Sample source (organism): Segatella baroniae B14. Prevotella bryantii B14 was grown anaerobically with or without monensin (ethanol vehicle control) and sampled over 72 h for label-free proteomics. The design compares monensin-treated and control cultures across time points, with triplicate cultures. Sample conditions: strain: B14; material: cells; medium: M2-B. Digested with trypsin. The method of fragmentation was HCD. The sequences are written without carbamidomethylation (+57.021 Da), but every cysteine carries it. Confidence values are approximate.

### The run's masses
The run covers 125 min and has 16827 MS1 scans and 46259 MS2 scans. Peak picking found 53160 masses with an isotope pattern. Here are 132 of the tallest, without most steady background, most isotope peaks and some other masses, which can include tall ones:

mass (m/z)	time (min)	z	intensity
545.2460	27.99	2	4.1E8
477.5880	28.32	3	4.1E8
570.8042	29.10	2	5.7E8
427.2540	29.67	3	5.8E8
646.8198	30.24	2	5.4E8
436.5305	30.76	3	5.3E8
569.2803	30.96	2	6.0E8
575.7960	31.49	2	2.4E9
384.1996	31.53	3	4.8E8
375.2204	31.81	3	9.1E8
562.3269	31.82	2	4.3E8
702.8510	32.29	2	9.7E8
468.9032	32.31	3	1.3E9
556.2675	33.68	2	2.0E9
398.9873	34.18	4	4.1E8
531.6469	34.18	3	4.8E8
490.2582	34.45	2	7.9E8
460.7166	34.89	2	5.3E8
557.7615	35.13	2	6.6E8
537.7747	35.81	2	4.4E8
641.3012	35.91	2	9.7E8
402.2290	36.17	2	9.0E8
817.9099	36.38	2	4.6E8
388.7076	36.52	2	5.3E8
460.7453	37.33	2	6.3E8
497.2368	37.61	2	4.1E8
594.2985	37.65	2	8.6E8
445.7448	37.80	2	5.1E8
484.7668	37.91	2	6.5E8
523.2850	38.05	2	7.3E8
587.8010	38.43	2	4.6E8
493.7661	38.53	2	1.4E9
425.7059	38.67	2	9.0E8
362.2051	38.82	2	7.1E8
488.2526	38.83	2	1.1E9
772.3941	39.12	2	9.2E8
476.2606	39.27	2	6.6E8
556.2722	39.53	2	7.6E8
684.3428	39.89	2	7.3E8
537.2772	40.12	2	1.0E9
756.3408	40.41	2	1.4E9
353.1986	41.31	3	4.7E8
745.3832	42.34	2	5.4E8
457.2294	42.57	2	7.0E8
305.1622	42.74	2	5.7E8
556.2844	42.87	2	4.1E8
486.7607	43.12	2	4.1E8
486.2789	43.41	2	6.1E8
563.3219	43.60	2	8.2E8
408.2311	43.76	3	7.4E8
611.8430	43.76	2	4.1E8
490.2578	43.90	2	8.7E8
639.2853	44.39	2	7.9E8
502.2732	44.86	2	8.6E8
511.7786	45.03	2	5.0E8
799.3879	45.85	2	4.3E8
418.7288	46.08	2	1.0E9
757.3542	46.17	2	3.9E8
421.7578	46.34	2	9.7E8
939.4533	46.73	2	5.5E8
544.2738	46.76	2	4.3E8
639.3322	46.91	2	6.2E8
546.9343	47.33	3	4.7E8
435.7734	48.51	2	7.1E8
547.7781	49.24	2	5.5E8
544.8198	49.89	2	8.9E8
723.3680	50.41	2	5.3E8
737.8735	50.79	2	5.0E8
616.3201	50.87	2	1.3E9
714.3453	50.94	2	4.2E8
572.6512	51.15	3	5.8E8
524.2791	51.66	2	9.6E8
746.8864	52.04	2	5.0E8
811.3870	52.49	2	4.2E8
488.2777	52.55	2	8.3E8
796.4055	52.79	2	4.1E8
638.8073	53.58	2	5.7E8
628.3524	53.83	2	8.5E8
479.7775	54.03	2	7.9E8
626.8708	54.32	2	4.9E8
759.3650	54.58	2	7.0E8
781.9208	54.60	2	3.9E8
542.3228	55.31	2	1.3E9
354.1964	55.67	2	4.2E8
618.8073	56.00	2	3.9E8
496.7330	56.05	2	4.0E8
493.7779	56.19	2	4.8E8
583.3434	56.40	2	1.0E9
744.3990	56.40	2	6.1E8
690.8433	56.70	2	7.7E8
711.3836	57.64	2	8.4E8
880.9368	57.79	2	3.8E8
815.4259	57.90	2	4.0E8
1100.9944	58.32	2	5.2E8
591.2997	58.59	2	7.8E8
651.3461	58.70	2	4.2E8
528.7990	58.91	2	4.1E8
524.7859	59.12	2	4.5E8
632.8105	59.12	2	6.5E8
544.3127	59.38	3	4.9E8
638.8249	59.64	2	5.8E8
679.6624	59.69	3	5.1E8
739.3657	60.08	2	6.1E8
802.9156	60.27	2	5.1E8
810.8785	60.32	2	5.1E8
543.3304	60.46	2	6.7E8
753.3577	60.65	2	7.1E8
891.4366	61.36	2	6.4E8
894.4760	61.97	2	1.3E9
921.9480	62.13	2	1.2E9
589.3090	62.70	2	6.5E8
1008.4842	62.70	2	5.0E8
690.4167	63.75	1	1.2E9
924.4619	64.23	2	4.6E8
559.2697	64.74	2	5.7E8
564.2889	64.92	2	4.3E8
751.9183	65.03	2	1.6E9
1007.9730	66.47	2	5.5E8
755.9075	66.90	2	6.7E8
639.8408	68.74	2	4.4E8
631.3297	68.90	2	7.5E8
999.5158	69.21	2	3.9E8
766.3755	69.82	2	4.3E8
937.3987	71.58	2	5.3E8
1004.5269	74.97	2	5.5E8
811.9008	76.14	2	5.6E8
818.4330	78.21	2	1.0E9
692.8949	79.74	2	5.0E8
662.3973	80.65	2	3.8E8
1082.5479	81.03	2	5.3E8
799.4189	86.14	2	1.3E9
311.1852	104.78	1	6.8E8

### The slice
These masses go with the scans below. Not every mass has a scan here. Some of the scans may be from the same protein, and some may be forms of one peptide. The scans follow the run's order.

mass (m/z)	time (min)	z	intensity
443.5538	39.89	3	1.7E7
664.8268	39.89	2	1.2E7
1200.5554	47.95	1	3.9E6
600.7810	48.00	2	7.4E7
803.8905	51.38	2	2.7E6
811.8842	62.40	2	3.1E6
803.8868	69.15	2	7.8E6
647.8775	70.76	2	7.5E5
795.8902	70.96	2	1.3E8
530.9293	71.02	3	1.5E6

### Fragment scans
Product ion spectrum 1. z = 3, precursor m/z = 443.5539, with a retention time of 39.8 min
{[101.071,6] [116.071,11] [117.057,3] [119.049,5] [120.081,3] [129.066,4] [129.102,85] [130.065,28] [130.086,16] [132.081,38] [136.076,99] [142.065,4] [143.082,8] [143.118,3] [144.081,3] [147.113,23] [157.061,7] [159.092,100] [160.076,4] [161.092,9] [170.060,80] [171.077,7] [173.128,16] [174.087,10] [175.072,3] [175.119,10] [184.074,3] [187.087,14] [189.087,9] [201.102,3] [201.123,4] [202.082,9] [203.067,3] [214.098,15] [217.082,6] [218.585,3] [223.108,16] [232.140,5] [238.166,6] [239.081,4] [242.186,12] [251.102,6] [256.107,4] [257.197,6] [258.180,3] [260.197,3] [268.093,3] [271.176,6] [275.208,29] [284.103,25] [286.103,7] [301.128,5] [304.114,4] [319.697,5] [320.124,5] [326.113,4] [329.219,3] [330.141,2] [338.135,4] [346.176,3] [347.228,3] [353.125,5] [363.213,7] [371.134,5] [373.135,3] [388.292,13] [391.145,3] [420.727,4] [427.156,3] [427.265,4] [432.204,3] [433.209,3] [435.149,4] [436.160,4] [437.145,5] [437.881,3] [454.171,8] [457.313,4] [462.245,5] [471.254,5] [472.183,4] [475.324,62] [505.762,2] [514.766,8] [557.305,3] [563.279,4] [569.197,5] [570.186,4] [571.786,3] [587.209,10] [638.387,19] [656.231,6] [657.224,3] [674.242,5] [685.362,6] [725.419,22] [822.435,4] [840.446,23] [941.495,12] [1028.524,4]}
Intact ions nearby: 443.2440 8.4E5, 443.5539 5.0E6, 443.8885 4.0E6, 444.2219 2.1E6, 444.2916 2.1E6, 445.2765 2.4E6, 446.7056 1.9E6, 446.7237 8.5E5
Top candidate: WNSTDSYSLKK
Confidence: confident
From: Outer membrane protein beta-barrel domain-containing protein (PBR_2304, D8DU39, Segatella baroniae)
Fragment annotation:
159.092 → immonium W
136.076 → immonium Y
129.102 → y1-H2O
475.324 → y4
275.208 → y2
284.103 → b2-NH3
840.446 → y7
147.113 → y1
725.419 → y6
638.387 → y5
173.128 → int SL-CO
223.108 → int SY-CO
130.086 → y1-NH3
388.292 → y3
941.495 → y8
242.186 → int LK
587.209 → b5-NH3
174.087 → int NS-CO
189.087 → int ST
161.092 → int ST-CO
202.082 → int NS
514.766 → y9++
171.077 → int ST-H2O
286.103 → int STD-H2O
363.213 → y6++
257.197 → y2-H2O
251.102 → int SY
238.166 → y4++
217.082 → int TD
301.128 → b2
319.697 → y5++
371.134 → b3-NH3
462.245 → y8-H2O++
674.242 → b6-NH3
471.254 → y8++
320.124 → int SYS-H2O
338.135 → int SYS
201.123 → int SL
563.279 → y10-NH3++
420.727 → y7++
822.435 → y7-H2O
1028.524 → y9
472.183 → b4-NH3
304.114 → int STD
457.313 → y4-H2O
203.067 → int DS
437.881 → p-NH3+++
258.180 → y2-NH3
329.219 → int SLK
571.786 → y10++
391.145 → int STDS
175.072 → int DS-CO
505.762 → y9-H2O++

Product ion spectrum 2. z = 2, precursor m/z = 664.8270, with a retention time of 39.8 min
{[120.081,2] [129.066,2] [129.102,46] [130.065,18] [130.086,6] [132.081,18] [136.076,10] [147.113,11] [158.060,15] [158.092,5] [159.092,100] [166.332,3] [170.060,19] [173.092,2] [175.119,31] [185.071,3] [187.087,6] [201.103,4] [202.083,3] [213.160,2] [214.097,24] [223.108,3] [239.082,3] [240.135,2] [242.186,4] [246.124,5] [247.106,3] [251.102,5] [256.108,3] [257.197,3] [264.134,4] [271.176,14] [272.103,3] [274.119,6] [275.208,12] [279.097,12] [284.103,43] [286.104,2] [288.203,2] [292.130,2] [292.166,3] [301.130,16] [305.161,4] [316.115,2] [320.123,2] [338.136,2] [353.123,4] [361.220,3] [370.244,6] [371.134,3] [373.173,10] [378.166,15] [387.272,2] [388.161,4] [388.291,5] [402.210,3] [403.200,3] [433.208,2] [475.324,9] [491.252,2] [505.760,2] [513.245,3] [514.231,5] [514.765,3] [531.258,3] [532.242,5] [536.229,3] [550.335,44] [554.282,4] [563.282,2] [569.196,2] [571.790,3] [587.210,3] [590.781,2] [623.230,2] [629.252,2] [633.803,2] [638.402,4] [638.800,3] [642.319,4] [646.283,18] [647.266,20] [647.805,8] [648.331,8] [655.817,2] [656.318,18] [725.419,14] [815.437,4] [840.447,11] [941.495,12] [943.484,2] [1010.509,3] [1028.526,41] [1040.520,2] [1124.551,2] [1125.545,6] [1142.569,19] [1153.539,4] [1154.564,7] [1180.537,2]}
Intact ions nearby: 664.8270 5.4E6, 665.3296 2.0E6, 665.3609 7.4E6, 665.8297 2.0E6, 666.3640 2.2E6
Same neutral mass as scan 1, at another charge and at about the same time. The peaks in common include that scan's y3, y4, y6, y7, y8, y9, y9++ and y10++.
Top candidate: WNSTDSYSLKK
Confidence: confident
From: Outer membrane protein beta-barrel domain-containing protein (PBR_2304, D8DU39, Segatella baroniae)
Fragment annotation:
159.092 → immonium W
129.102 → y1-H2O
284.103 → b2-NH3
1028.526 → y9
1142.569 → y10
656.318 → p-NH3++
301.130 → b2
725.419 → y6
941.495 → y8
275.208 → y2
840.447 → y7
147.113 → y1
136.076 → immonium Y
475.324 → y4
130.086 → y1-NH3
1125.545 → y10-NH3
388.291 → y3
251.102 → int SY
388.161 → b3
242.186 → int LK
223.108 → int SY-CO
371.134 → b3-NH3
514.765 → y9++
1010.509 → y9-H2O
587.210 → b5-NH3
202.083 → int NS
257.197 → y2-H2O
571.790 → y10++
655.817 → p-H2O++
1124.551 → y10-H2O
505.760 → y9-H2O++
320.123 → int SYS-H2O
338.136 → int SYS

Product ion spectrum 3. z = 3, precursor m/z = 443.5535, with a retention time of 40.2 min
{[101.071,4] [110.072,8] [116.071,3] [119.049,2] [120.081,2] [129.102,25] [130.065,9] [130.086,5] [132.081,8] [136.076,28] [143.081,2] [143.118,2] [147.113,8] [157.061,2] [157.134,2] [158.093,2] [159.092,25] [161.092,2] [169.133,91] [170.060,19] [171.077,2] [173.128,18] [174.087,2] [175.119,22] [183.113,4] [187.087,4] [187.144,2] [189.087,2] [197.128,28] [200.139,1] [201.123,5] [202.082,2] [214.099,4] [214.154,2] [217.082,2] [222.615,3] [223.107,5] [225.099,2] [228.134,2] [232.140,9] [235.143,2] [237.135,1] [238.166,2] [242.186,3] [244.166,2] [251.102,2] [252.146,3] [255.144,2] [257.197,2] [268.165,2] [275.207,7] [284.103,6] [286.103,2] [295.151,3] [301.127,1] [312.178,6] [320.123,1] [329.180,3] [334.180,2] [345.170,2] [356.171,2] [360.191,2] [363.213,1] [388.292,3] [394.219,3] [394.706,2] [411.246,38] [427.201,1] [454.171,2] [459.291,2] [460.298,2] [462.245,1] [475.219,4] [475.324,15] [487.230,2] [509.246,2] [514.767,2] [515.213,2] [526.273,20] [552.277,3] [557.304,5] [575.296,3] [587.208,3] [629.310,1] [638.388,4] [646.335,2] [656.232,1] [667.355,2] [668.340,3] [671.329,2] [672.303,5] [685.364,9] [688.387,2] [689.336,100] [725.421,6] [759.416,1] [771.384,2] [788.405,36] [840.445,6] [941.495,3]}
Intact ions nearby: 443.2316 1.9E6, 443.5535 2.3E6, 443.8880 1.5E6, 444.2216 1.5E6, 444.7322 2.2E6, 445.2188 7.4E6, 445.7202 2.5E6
Same neutral mass as scan 2, in a different charge state and at about the same time. Recurring here: scan 2's y1, y2, y3, y4, y6, y7, y8 and y9++.
Top candidate: WNSTDSYSLKK
Confidence: confident
From: Outer membrane protein beta-barrel domain-containing protein (PBR_2304, D8DU39, Segatella baroniae)
Fragment annotation:
136.076 → immonium Y
129.102 → y1-H2O
159.092 → immonium W
475.324 → y4
147.113 → y1
275.207 → y2
840.445 → y7
725.421 → y6
284.103 → b2-NH3
130.086 → y1-NH3
638.388 → y5
388.292 → y3
941.495 → y8
587.208 → b5-NH3
514.767 → y9++
238.166 → y4++
257.197 → y2-H2O
363.213 → y6++
462.245 → y8-H2O++
301.127 → b2

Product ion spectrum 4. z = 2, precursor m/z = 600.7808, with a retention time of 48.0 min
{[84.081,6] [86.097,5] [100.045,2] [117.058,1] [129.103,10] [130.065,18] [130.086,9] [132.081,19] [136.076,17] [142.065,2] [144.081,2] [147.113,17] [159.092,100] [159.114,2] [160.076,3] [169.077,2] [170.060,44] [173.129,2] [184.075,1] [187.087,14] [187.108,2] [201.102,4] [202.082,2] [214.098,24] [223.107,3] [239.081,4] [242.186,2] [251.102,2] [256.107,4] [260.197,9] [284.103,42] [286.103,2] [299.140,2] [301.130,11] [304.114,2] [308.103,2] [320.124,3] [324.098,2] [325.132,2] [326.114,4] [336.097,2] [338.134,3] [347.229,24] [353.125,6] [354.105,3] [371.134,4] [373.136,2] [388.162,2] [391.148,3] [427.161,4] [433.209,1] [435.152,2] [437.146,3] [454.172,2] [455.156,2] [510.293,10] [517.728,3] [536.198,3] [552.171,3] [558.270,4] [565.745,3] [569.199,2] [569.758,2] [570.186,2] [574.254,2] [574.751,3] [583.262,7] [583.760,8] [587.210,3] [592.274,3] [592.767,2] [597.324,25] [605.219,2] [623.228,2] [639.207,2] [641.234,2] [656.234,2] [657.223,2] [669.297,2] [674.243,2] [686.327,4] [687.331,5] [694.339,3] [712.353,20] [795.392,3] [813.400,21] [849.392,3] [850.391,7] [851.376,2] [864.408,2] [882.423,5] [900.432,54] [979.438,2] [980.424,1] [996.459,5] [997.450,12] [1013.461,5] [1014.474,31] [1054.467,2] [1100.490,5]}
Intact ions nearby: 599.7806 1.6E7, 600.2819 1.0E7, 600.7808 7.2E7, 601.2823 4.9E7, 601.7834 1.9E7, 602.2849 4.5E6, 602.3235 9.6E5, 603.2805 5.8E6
Compared with scan 3, the neutral mass is about 128.09 Da lighter. Shared peaks include that scan's b2 and y1. Shifted by that mass: scan 3's y3 to 260.197 (y2 here), y4 to 347.229 (y3 here), y5 to 510.293 (y4 here), y6 to 597.324 (y5 here), y7 to 712.353 (y6 here).
Top candidate: WNSTDSYSLK
Confidence: confident
From: Outer membrane protein beta-barrel domain-containing protein (PBR_2304, D8DU39, Segatella baroniae)
Fragment annotation:
159.092 → immonium W
900.432 → y8
284.103 → b2-NH3
1014.474 → y9
597.324 → y5
347.229 → y3
813.400 → y7
712.353 → y6
147.113 → y1
136.076 → immonium Y
997.450 → y9-NH3
301.130 → b2
510.293 → y4
129.103 → y1-H2O
260.197 → y2
130.086 → y1-NH3
84.081 → immonium K-NH3
996.459 → y9-H2O
86.097 → immonium L/I
882.423 → y8-H2O
371.134 → b3-NH3
223.107 → int SY-CO
795.392 → y7-H2O
338.134 → int SYS
391.148 → int STDS
587.210 → b5-NH3
320.124 → int SYS-H2O
694.339 → y6-H2O
251.102 → int SY
304.114 → int STD
286.103 → int STD-H2O
242.186 → y2-H2O
388.162 → b3
202.082 → int NS
674.243 → b6-NH3

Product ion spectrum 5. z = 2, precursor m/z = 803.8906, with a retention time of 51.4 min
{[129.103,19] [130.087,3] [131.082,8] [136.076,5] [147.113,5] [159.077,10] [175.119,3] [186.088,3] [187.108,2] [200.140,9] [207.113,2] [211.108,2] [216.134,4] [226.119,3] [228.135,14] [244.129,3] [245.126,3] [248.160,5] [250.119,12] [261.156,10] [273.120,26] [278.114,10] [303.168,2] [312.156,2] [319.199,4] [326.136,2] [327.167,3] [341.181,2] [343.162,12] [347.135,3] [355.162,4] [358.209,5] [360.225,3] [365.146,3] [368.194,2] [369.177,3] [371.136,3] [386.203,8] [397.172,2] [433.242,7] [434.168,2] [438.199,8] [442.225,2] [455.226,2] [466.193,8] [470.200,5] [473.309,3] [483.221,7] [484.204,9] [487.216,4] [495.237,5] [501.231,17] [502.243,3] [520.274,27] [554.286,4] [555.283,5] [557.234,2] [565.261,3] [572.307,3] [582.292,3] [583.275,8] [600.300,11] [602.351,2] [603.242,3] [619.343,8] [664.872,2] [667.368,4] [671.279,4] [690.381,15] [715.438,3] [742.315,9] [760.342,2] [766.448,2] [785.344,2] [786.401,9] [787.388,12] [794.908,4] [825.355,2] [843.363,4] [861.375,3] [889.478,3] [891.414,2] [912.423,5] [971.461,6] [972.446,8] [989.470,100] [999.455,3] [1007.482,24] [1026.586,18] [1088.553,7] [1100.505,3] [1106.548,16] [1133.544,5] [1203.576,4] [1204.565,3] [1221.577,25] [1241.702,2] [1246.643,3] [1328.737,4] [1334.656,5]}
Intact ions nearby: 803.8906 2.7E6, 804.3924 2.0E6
Top candidate: SANLDVW(+15.99)DAVSNATK
Confidence: likely
From: Outer membrane protein beta-barrel domain-containing protein (PBR_2304, D8DU39, Segatella baroniae), if the peptide is right
Fragment annotation:
989.470 → y9-H2O
520.274 → y5
273.120 → b3
1221.577 → y11
1007.482 → y9
129.103 → y1-H2O
501.231 → b5
1106.548 → y10
690.381 → y7
228.135 → int NL
343.162 → int NLD
600.300 → b6
159.077 → b2
484.204 → b5-NH3
200.140 → int NL-CO
386.203 → b4
619.343 → y6
583.275 → b6-NH3
131.082 → a2
483.221 → b5-H2O
433.242 → y4
358.209 → a4
1334.656 → y12
147.113 → y1
248.160 → y2
495.237 → y9-H2O++
1203.576 → y11-H2O
319.199 → y3
582.292 → b6-H2O
186.088 → int AN
130.087 → y1-NH3
572.307 → a6
245.126 → a3
369.177 → b4-NH3
187.108 → int VS
785.344 → b7-NH3
368.194 → b4-H2O

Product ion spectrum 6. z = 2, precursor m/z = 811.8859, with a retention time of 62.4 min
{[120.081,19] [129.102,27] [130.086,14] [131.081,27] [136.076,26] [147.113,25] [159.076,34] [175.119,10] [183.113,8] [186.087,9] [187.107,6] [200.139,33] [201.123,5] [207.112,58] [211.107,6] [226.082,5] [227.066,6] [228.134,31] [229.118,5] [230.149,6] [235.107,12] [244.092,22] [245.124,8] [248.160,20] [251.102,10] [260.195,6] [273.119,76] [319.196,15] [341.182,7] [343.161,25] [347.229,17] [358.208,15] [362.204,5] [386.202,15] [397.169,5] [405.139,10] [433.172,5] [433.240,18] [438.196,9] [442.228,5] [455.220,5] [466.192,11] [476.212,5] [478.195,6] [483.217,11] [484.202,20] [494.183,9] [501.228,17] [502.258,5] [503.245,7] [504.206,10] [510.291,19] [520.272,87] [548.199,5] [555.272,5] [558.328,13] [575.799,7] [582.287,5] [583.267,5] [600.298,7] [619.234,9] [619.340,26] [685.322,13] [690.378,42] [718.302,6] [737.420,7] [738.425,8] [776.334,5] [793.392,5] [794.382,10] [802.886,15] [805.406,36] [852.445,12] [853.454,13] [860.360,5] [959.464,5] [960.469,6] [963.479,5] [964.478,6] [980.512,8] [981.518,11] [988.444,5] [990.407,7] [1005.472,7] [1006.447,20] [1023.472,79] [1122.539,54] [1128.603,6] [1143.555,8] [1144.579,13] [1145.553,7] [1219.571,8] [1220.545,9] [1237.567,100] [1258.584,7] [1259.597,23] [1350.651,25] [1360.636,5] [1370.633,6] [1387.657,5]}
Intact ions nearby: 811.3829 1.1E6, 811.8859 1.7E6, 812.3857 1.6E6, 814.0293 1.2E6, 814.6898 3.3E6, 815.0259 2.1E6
Top candidate: SANLDVW(+31.99)DAVSNATK
Confidence: probable
From: Outer membrane protein beta-barrel domain-containing protein (PBR_2304, D8DU39, Segatella baroniae)
Fragment annotation:
1237.567 → y11
520.272 → y5
1023.472 → y9
273.119 → b3
1122.539 → y10
690.378 → y7
805.406 → y8
159.076 → b2
200.139 → int NL-CO
228.134 → int NL
131.081 → a2
129.102 → y1-H2O
619.340 → y6
343.161 → int NLD
1350.651 → y12
147.113 → y1
484.202 → b5-NH3
1006.447 → y9-NH3
248.160 → y2
433.240 → y4
501.228 → b5
386.202 → b4
319.196 → y3
802.886 → p-H2O++
358.208 → a4
130.086 → y1-NH3
483.217 → b5-H2O
504.206 → int VW(+31.99)DA
405.139 → int W(+31.99)DA
1220.545 → y11-NH3
186.087 → int AN
245.124 → a3
600.298 → b6
503.245 → y5-NH3
187.107 → int VS
230.149 → y2-H2O
433.172 → int DVW(+31.99)
583.267 → b6-NH3
502.258 → y5-H2O
201.123 → int LD-CO
442.228 → int NLDV
548.199 → int DVW(+31.99)D
229.118 → int LD
582.287 → b6-H2O

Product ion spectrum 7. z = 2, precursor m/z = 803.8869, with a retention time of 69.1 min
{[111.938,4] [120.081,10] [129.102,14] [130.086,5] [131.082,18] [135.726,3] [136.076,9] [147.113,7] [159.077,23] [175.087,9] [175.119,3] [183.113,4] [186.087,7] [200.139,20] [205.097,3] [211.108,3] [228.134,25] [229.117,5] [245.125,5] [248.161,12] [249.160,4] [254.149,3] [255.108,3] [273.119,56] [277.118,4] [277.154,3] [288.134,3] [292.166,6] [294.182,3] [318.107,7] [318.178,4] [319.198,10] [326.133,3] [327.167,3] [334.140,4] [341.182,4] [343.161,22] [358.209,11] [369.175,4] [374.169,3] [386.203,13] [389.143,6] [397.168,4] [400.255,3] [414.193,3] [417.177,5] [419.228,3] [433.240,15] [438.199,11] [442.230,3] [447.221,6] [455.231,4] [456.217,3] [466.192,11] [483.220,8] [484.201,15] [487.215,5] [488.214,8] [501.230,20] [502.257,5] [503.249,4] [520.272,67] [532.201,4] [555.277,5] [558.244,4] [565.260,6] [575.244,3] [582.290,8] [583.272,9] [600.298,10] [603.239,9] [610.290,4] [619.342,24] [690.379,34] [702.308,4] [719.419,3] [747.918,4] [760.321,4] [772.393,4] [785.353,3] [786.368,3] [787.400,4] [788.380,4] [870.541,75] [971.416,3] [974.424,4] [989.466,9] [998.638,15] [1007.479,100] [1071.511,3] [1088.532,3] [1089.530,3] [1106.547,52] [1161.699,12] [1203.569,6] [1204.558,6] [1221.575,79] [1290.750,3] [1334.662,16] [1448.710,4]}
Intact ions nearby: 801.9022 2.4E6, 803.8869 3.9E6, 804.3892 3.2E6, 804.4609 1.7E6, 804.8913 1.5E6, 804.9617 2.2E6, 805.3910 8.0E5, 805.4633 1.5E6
Against scan 6, the neutral mass is about 16.00 Da lighter. Shared peaks include scan 6's b6, y1, y2, y3, y4, y5, y6 and y7. Shifted by that mass: that scan's y9 to 1007.479, y10 to 1106.547, y11 to 1221.575, y12 to 1334.662.
Top candidate: SANLDVW(+15.99)DAVSNATK
Confidence: likely
From: Outer membrane protein beta-barrel domain-containing protein (PBR_2304, D8DU39, Segatella baroniae), if the peptide is right
Fragment annotation:
1007.479 → y9
1221.575 → y11
520.272 → y5
273.119 → b3
1106.547 → y10
690.379 → y7
228.134 → int NL
619.342 → y6
159.077 → b2
343.161 → int NLD
501.230 → b5
200.139 → int NL-CO
131.082 → a2
1334.662 → y12
484.201 → b5-NH3
433.240 → y4
129.102 → y1-H2O
386.203 → b4
248.161 → y2
358.209 → a4
600.298 → b6
319.198 → y3
583.272 → b6-NH3
989.466 → y9-H2O
483.220 → b5-H2O
582.290 → b6-H2O
488.214 → int VW(+15.99)DA
147.113 → y1
186.087 → int AN
318.107 → int W(+15.99)D
1204.558 → y11-NH3
389.143 → int W(+15.99)DA
1203.569 → y11-H2O
502.257 → y5-H2O
130.086 → y1-NH3
417.177 → int DVW(+15.99)
245.125 → a3
229.117 → int LD
369.175 → b4-NH3
788.380 → y8-NH3
787.400 → y8-H2O
503.249 → y5-NH3
532.201 → int DVW(+15.99)D
1448.710 → y13
1089.530 → y10-NH3
1088.532 → y10-H2O
785.353 → b7-NH3
255.108 → b3-H2O
442.230 → int NLDV
971.416 → b9-NH3
374.169 → int SNAT

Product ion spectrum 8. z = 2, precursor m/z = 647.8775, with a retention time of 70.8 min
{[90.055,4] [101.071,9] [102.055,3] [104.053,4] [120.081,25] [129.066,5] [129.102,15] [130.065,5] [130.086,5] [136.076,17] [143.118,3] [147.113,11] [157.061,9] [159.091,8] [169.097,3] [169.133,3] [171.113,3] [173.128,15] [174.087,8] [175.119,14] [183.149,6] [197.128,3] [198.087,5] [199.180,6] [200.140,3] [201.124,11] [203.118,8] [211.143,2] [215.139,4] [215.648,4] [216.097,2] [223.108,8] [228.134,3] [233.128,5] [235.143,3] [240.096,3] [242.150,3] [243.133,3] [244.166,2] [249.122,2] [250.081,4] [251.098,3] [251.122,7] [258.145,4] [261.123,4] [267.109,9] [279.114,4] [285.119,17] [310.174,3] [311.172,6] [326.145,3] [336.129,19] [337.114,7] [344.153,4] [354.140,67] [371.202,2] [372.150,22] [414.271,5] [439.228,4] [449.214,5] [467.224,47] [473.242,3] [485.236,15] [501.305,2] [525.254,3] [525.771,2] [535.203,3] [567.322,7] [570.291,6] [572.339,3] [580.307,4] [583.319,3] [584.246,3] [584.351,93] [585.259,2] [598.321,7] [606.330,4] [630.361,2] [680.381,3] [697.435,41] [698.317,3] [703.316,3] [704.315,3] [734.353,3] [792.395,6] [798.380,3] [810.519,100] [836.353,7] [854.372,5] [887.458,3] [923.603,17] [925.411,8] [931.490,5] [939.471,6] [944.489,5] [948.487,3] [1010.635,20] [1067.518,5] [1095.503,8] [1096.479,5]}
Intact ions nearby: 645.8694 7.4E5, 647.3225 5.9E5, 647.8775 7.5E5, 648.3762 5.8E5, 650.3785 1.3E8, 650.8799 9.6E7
Top candidate: (+27.99)-QQSILIPVNVR
Confidence: probable
From: Outer membrane protein beta-barrel domain-containing protein (PBR_2304, D8DU39, Segatella baroniae)
Fragment annotation:
810.519 → y7
584.351 → y5
354.140 → b3-H2O
467.224 → b4-H2O
697.435 → y6
372.150 → b3
1010.635 → y9
923.603 → y8
285.119 → b2
173.128 → int SI-CO
485.236 → b4
175.119 → y1
201.124 → int SI
101.071 → immonium Q
157.061 → b1
267.109 → b2-H2O
567.322 → y5-NH3
598.321 → b5
183.149 → int IP-CO
311.172 → int PVN
198.087 → int QS-H2O
129.066 → a1
580.307 → b5-H2O
344.153 → a3
197.128 → int PV
169.133 → int PV-CO
211.143 → int IP
371.202 → y3-NH3
216.097 → int QS

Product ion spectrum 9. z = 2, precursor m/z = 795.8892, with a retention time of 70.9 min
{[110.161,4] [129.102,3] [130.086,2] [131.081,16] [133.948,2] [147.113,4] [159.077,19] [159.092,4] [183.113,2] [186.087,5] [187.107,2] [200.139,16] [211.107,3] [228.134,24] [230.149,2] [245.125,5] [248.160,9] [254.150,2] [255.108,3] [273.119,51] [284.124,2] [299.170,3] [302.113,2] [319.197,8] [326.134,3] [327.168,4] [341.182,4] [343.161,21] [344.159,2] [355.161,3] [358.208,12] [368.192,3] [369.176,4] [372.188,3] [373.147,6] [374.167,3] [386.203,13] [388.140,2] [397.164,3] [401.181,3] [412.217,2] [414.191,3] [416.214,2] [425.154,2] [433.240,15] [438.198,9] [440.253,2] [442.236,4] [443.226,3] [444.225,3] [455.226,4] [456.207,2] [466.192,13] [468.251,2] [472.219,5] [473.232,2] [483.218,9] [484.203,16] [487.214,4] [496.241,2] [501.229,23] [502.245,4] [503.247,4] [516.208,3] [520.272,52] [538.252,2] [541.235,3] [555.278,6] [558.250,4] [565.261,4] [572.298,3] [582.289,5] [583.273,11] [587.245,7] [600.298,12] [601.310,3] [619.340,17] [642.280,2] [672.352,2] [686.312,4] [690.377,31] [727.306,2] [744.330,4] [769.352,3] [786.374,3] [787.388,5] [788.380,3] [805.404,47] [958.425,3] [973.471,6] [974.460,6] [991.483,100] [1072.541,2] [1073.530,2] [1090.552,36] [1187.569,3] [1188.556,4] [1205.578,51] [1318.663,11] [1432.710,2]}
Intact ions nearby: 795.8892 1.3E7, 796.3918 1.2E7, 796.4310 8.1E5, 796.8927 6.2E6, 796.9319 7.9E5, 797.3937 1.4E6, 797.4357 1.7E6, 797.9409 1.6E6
Compared with scan 6, the neutral mass is about 31.99 Da lighter. Recurring here: that scan's y1, y2, y3, y4, y5, y6, y7 and y8. Moved by the same mass: scan 6's y9 to 991.483, y10 to 1090.552, y11 to 1205.578, y12 to 1318.663.
Top candidate: SANLDVWDAVSNATK
Confidence: confident
From: Outer membrane protein beta-barrel domain-containing protein (PBR_2304, D8DU39, Segatella baroniae)
Fragment annotation:
991.483 → y9
520.272 → y5
273.119 → b3
1205.578 → y11
805.404 → y8
1090.552 → y10
690.377 → y7
228.134 → int NL
501.229 → b5
343.161 → int NLD
159.077 → b2
619.340 → y6
484.203 → b5-NH3
200.139 → int NL-CO
131.081 → a2
433.240 → y4
386.203 → b4
358.208 → a4
600.298 → b6
1318.663 → y12
583.273 → b6-NH3
483.218 → b5-H2O
248.160 → y2
319.197 → y3
974.460 → y9-NH3
973.471 → y9-H2O
373.147 → int WDA
245.125 → a3
472.219 → int VWDA
582.289 → b6-H2O
186.087 → int AN
503.247 → y5-NH3
1188.556 → y11-NH3
159.092 → immonium W
369.176 → b4-NH3
147.113 → y1
786.374 → b7
401.181 → int DVW
1187.569 → y11-H2O
129.102 → y1-H2O
255.108 → b3-H2O
788.380 → y8-NH3
769.352 → b7-NH3
374.167 → int SNAT
368.192 → b4-H2O
516.208 → int DVWD
372.188 → int AVSN
299.170 → int ANL
187.107 → int VS
416.214 → y4-NH3
496.241 → y9++
130.086 → y1-NH3
1072.541 → y10-H2O
1432.710 → y13
473.232 → a5
302.113 → int WD
230.149 → y2-H2O
1073.530 → y10-NH3

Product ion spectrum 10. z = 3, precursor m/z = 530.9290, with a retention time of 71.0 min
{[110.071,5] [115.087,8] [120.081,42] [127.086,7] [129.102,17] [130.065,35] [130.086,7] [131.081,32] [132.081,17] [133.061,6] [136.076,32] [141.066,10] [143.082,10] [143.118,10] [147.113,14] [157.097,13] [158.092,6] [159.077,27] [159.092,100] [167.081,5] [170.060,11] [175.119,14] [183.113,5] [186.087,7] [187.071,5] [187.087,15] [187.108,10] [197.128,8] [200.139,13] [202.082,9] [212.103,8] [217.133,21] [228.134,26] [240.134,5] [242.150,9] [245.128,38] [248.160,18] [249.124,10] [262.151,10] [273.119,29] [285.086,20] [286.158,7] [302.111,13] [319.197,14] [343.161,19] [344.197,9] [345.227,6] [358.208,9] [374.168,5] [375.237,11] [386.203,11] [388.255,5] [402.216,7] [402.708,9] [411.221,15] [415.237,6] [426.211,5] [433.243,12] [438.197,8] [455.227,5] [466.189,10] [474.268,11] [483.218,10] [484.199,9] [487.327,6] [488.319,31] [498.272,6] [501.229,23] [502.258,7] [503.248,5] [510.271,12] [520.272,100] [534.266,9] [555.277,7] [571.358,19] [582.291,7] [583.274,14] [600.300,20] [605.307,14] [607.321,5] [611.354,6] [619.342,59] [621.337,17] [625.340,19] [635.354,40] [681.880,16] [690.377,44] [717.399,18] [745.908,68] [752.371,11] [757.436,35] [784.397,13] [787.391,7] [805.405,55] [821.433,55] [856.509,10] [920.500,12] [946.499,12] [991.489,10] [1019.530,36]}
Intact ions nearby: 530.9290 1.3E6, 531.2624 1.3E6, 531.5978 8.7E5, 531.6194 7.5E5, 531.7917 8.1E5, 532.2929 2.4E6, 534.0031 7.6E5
The same neutral mass as scan 9, in a different charge state and at about the same time. The peaks in common include scan 9's y2, y3, y4, y5, y6, y7, y8 and y9.
Top candidate: SANLDVWDAVSNATK
Confidence: confident
From: Outer membrane protein beta-barrel domain-containing protein (PBR_2304, D8DU39, Segatella baroniae)
Fragment annotation:
520.272 → y5
159.092 → immonium W
619.342 → y6
805.405 → y8
690.377 → y7
131.081 → a2
273.119 → b3
159.077 → b2
228.134 → int NL
501.229 → b5
600.300 → b6
343.161 → int NLD
248.160 → y2
129.102 → y1-H2O
147.113 → y1
319.197 → y3
583.274 → b6-NH3
200.139 → int NL-CO
302.111 → int WD
433.243 → y4
752.371 → y14++
386.203 → b4
187.108 → int VS
141.066 → b2-H2O
991.489 → y9
483.218 → b5-H2O
484.199 → b5-NH3
358.208 → a4
202.082 → int SN
130.086 → y1-NH3
502.258 → y5-H2O
787.391 → y8-H2O
582.291 → b6-H2O
186.087 → int AN
158.092 → int AN-CO
503.248 → y5-NH3
187.071 → int DA
374.168 → int SNAT
Another precursor seems to contribute: AAVWM(+15.99)LLSR (2+), giving b2 143.082, y1 175.119, b3 242.150, y2 262.151, y3 375.237, y4 488.319, y5 635.354, y6 821.433, y7 920.500

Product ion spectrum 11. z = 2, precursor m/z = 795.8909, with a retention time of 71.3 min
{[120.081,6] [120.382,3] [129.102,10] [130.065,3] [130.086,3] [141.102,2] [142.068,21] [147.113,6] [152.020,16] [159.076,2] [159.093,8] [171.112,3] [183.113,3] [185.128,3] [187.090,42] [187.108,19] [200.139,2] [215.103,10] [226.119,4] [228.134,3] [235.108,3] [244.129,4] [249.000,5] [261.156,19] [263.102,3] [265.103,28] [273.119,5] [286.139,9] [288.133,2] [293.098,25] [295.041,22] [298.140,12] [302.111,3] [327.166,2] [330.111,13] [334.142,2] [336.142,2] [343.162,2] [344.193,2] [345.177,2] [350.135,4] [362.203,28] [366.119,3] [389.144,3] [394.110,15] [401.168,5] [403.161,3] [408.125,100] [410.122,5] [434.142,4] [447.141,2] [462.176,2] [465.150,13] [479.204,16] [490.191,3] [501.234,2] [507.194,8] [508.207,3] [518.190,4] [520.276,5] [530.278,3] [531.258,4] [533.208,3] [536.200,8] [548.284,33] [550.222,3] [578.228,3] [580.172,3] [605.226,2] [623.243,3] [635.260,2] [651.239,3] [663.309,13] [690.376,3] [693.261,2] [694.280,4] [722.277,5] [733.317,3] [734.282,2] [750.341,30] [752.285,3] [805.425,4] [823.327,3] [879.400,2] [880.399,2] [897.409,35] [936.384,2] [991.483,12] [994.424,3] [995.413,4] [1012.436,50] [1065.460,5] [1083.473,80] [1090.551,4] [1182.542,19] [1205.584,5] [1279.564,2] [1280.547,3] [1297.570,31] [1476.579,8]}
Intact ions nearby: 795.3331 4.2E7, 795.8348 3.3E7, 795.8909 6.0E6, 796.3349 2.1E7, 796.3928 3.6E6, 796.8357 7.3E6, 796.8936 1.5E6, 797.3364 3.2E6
Same neutral mass as scan 10, in a different charge state and at about the same time. Shared peaks include scan 10's b2, b3, b5, y1, y5, y7 and y9.
Top candidate: SANLDVWDAVSNATK
Confidence: likely
Other possibilities: SANLDVWDAVSANTK (unlikely)
From: Outer membrane protein beta-barrel domain-containing protein (PBR_2304, D8DU39, Segatella baroniae), if the peptide is right
Fragment annotation for the first candidate:
991.483 → y9
129.102 → y1-H2O
159.093 → immonium W
147.113 → y1
1205.584 → y11
520.276 → y5
273.119 → b3
1090.551 → y10
130.086 → y1-NH3
690.376 → y7
501.234 → b5
159.076 → b2

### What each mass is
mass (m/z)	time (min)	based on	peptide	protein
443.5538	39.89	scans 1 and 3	WNSTDSYSLKK	Outer membrane protein beta-barrel domain-containing protein (D8DU39)
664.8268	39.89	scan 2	WNSTDSYSLKK	Outer membrane protein beta-barrel domain-containing protein (D8DU39)
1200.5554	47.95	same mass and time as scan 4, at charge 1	WNSTDSYSLK	Outer membrane protein beta-barrel domain-containing protein (D8DU39)
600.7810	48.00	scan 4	WNSTDSYSLK	Outer membrane protein beta-barrel domain-containing protein (D8DU39)
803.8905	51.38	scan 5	SANLDVW(+15.99)DAVSNATK (uncertain)	Outer membrane protein beta-barrel domain-containing protein (D8DU39), if the peptide is right
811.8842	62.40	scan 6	SANLDVW(+31.99)DAVSNATK	Outer membrane protein beta-barrel domain-containing protein (D8DU39)
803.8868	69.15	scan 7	SANLDVW(+15.99)DAVSNATK (uncertain)	Outer membrane protein beta-barrel domain-containing protein (D8DU39), if the peptide is right
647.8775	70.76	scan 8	(+27.99)-QQSILIPVNVR	Outer membrane protein beta-barrel domain-containing protein (D8DU39)
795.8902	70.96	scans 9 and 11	SANLDVWDAVSNATK	Outer membrane protein beta-barrel domain-containing protein (D8DU39)
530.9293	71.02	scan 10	SANLDVWDAVSNATK	Outer membrane protein beta-barrel domain-containing protein (D8DU39)

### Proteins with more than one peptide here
- Scans 1, 2, 3, 4, 6, 8, 9 and 10: 4 peptides of Outer membrane protein beta-barrel domain-containing protein (PBR_2304, D8DU39, Segatella baroniae). These scans cover residues 95-105, 135-145 and 175-189 of its 206 residues. Scans 5, 7 and 11 may belong here too.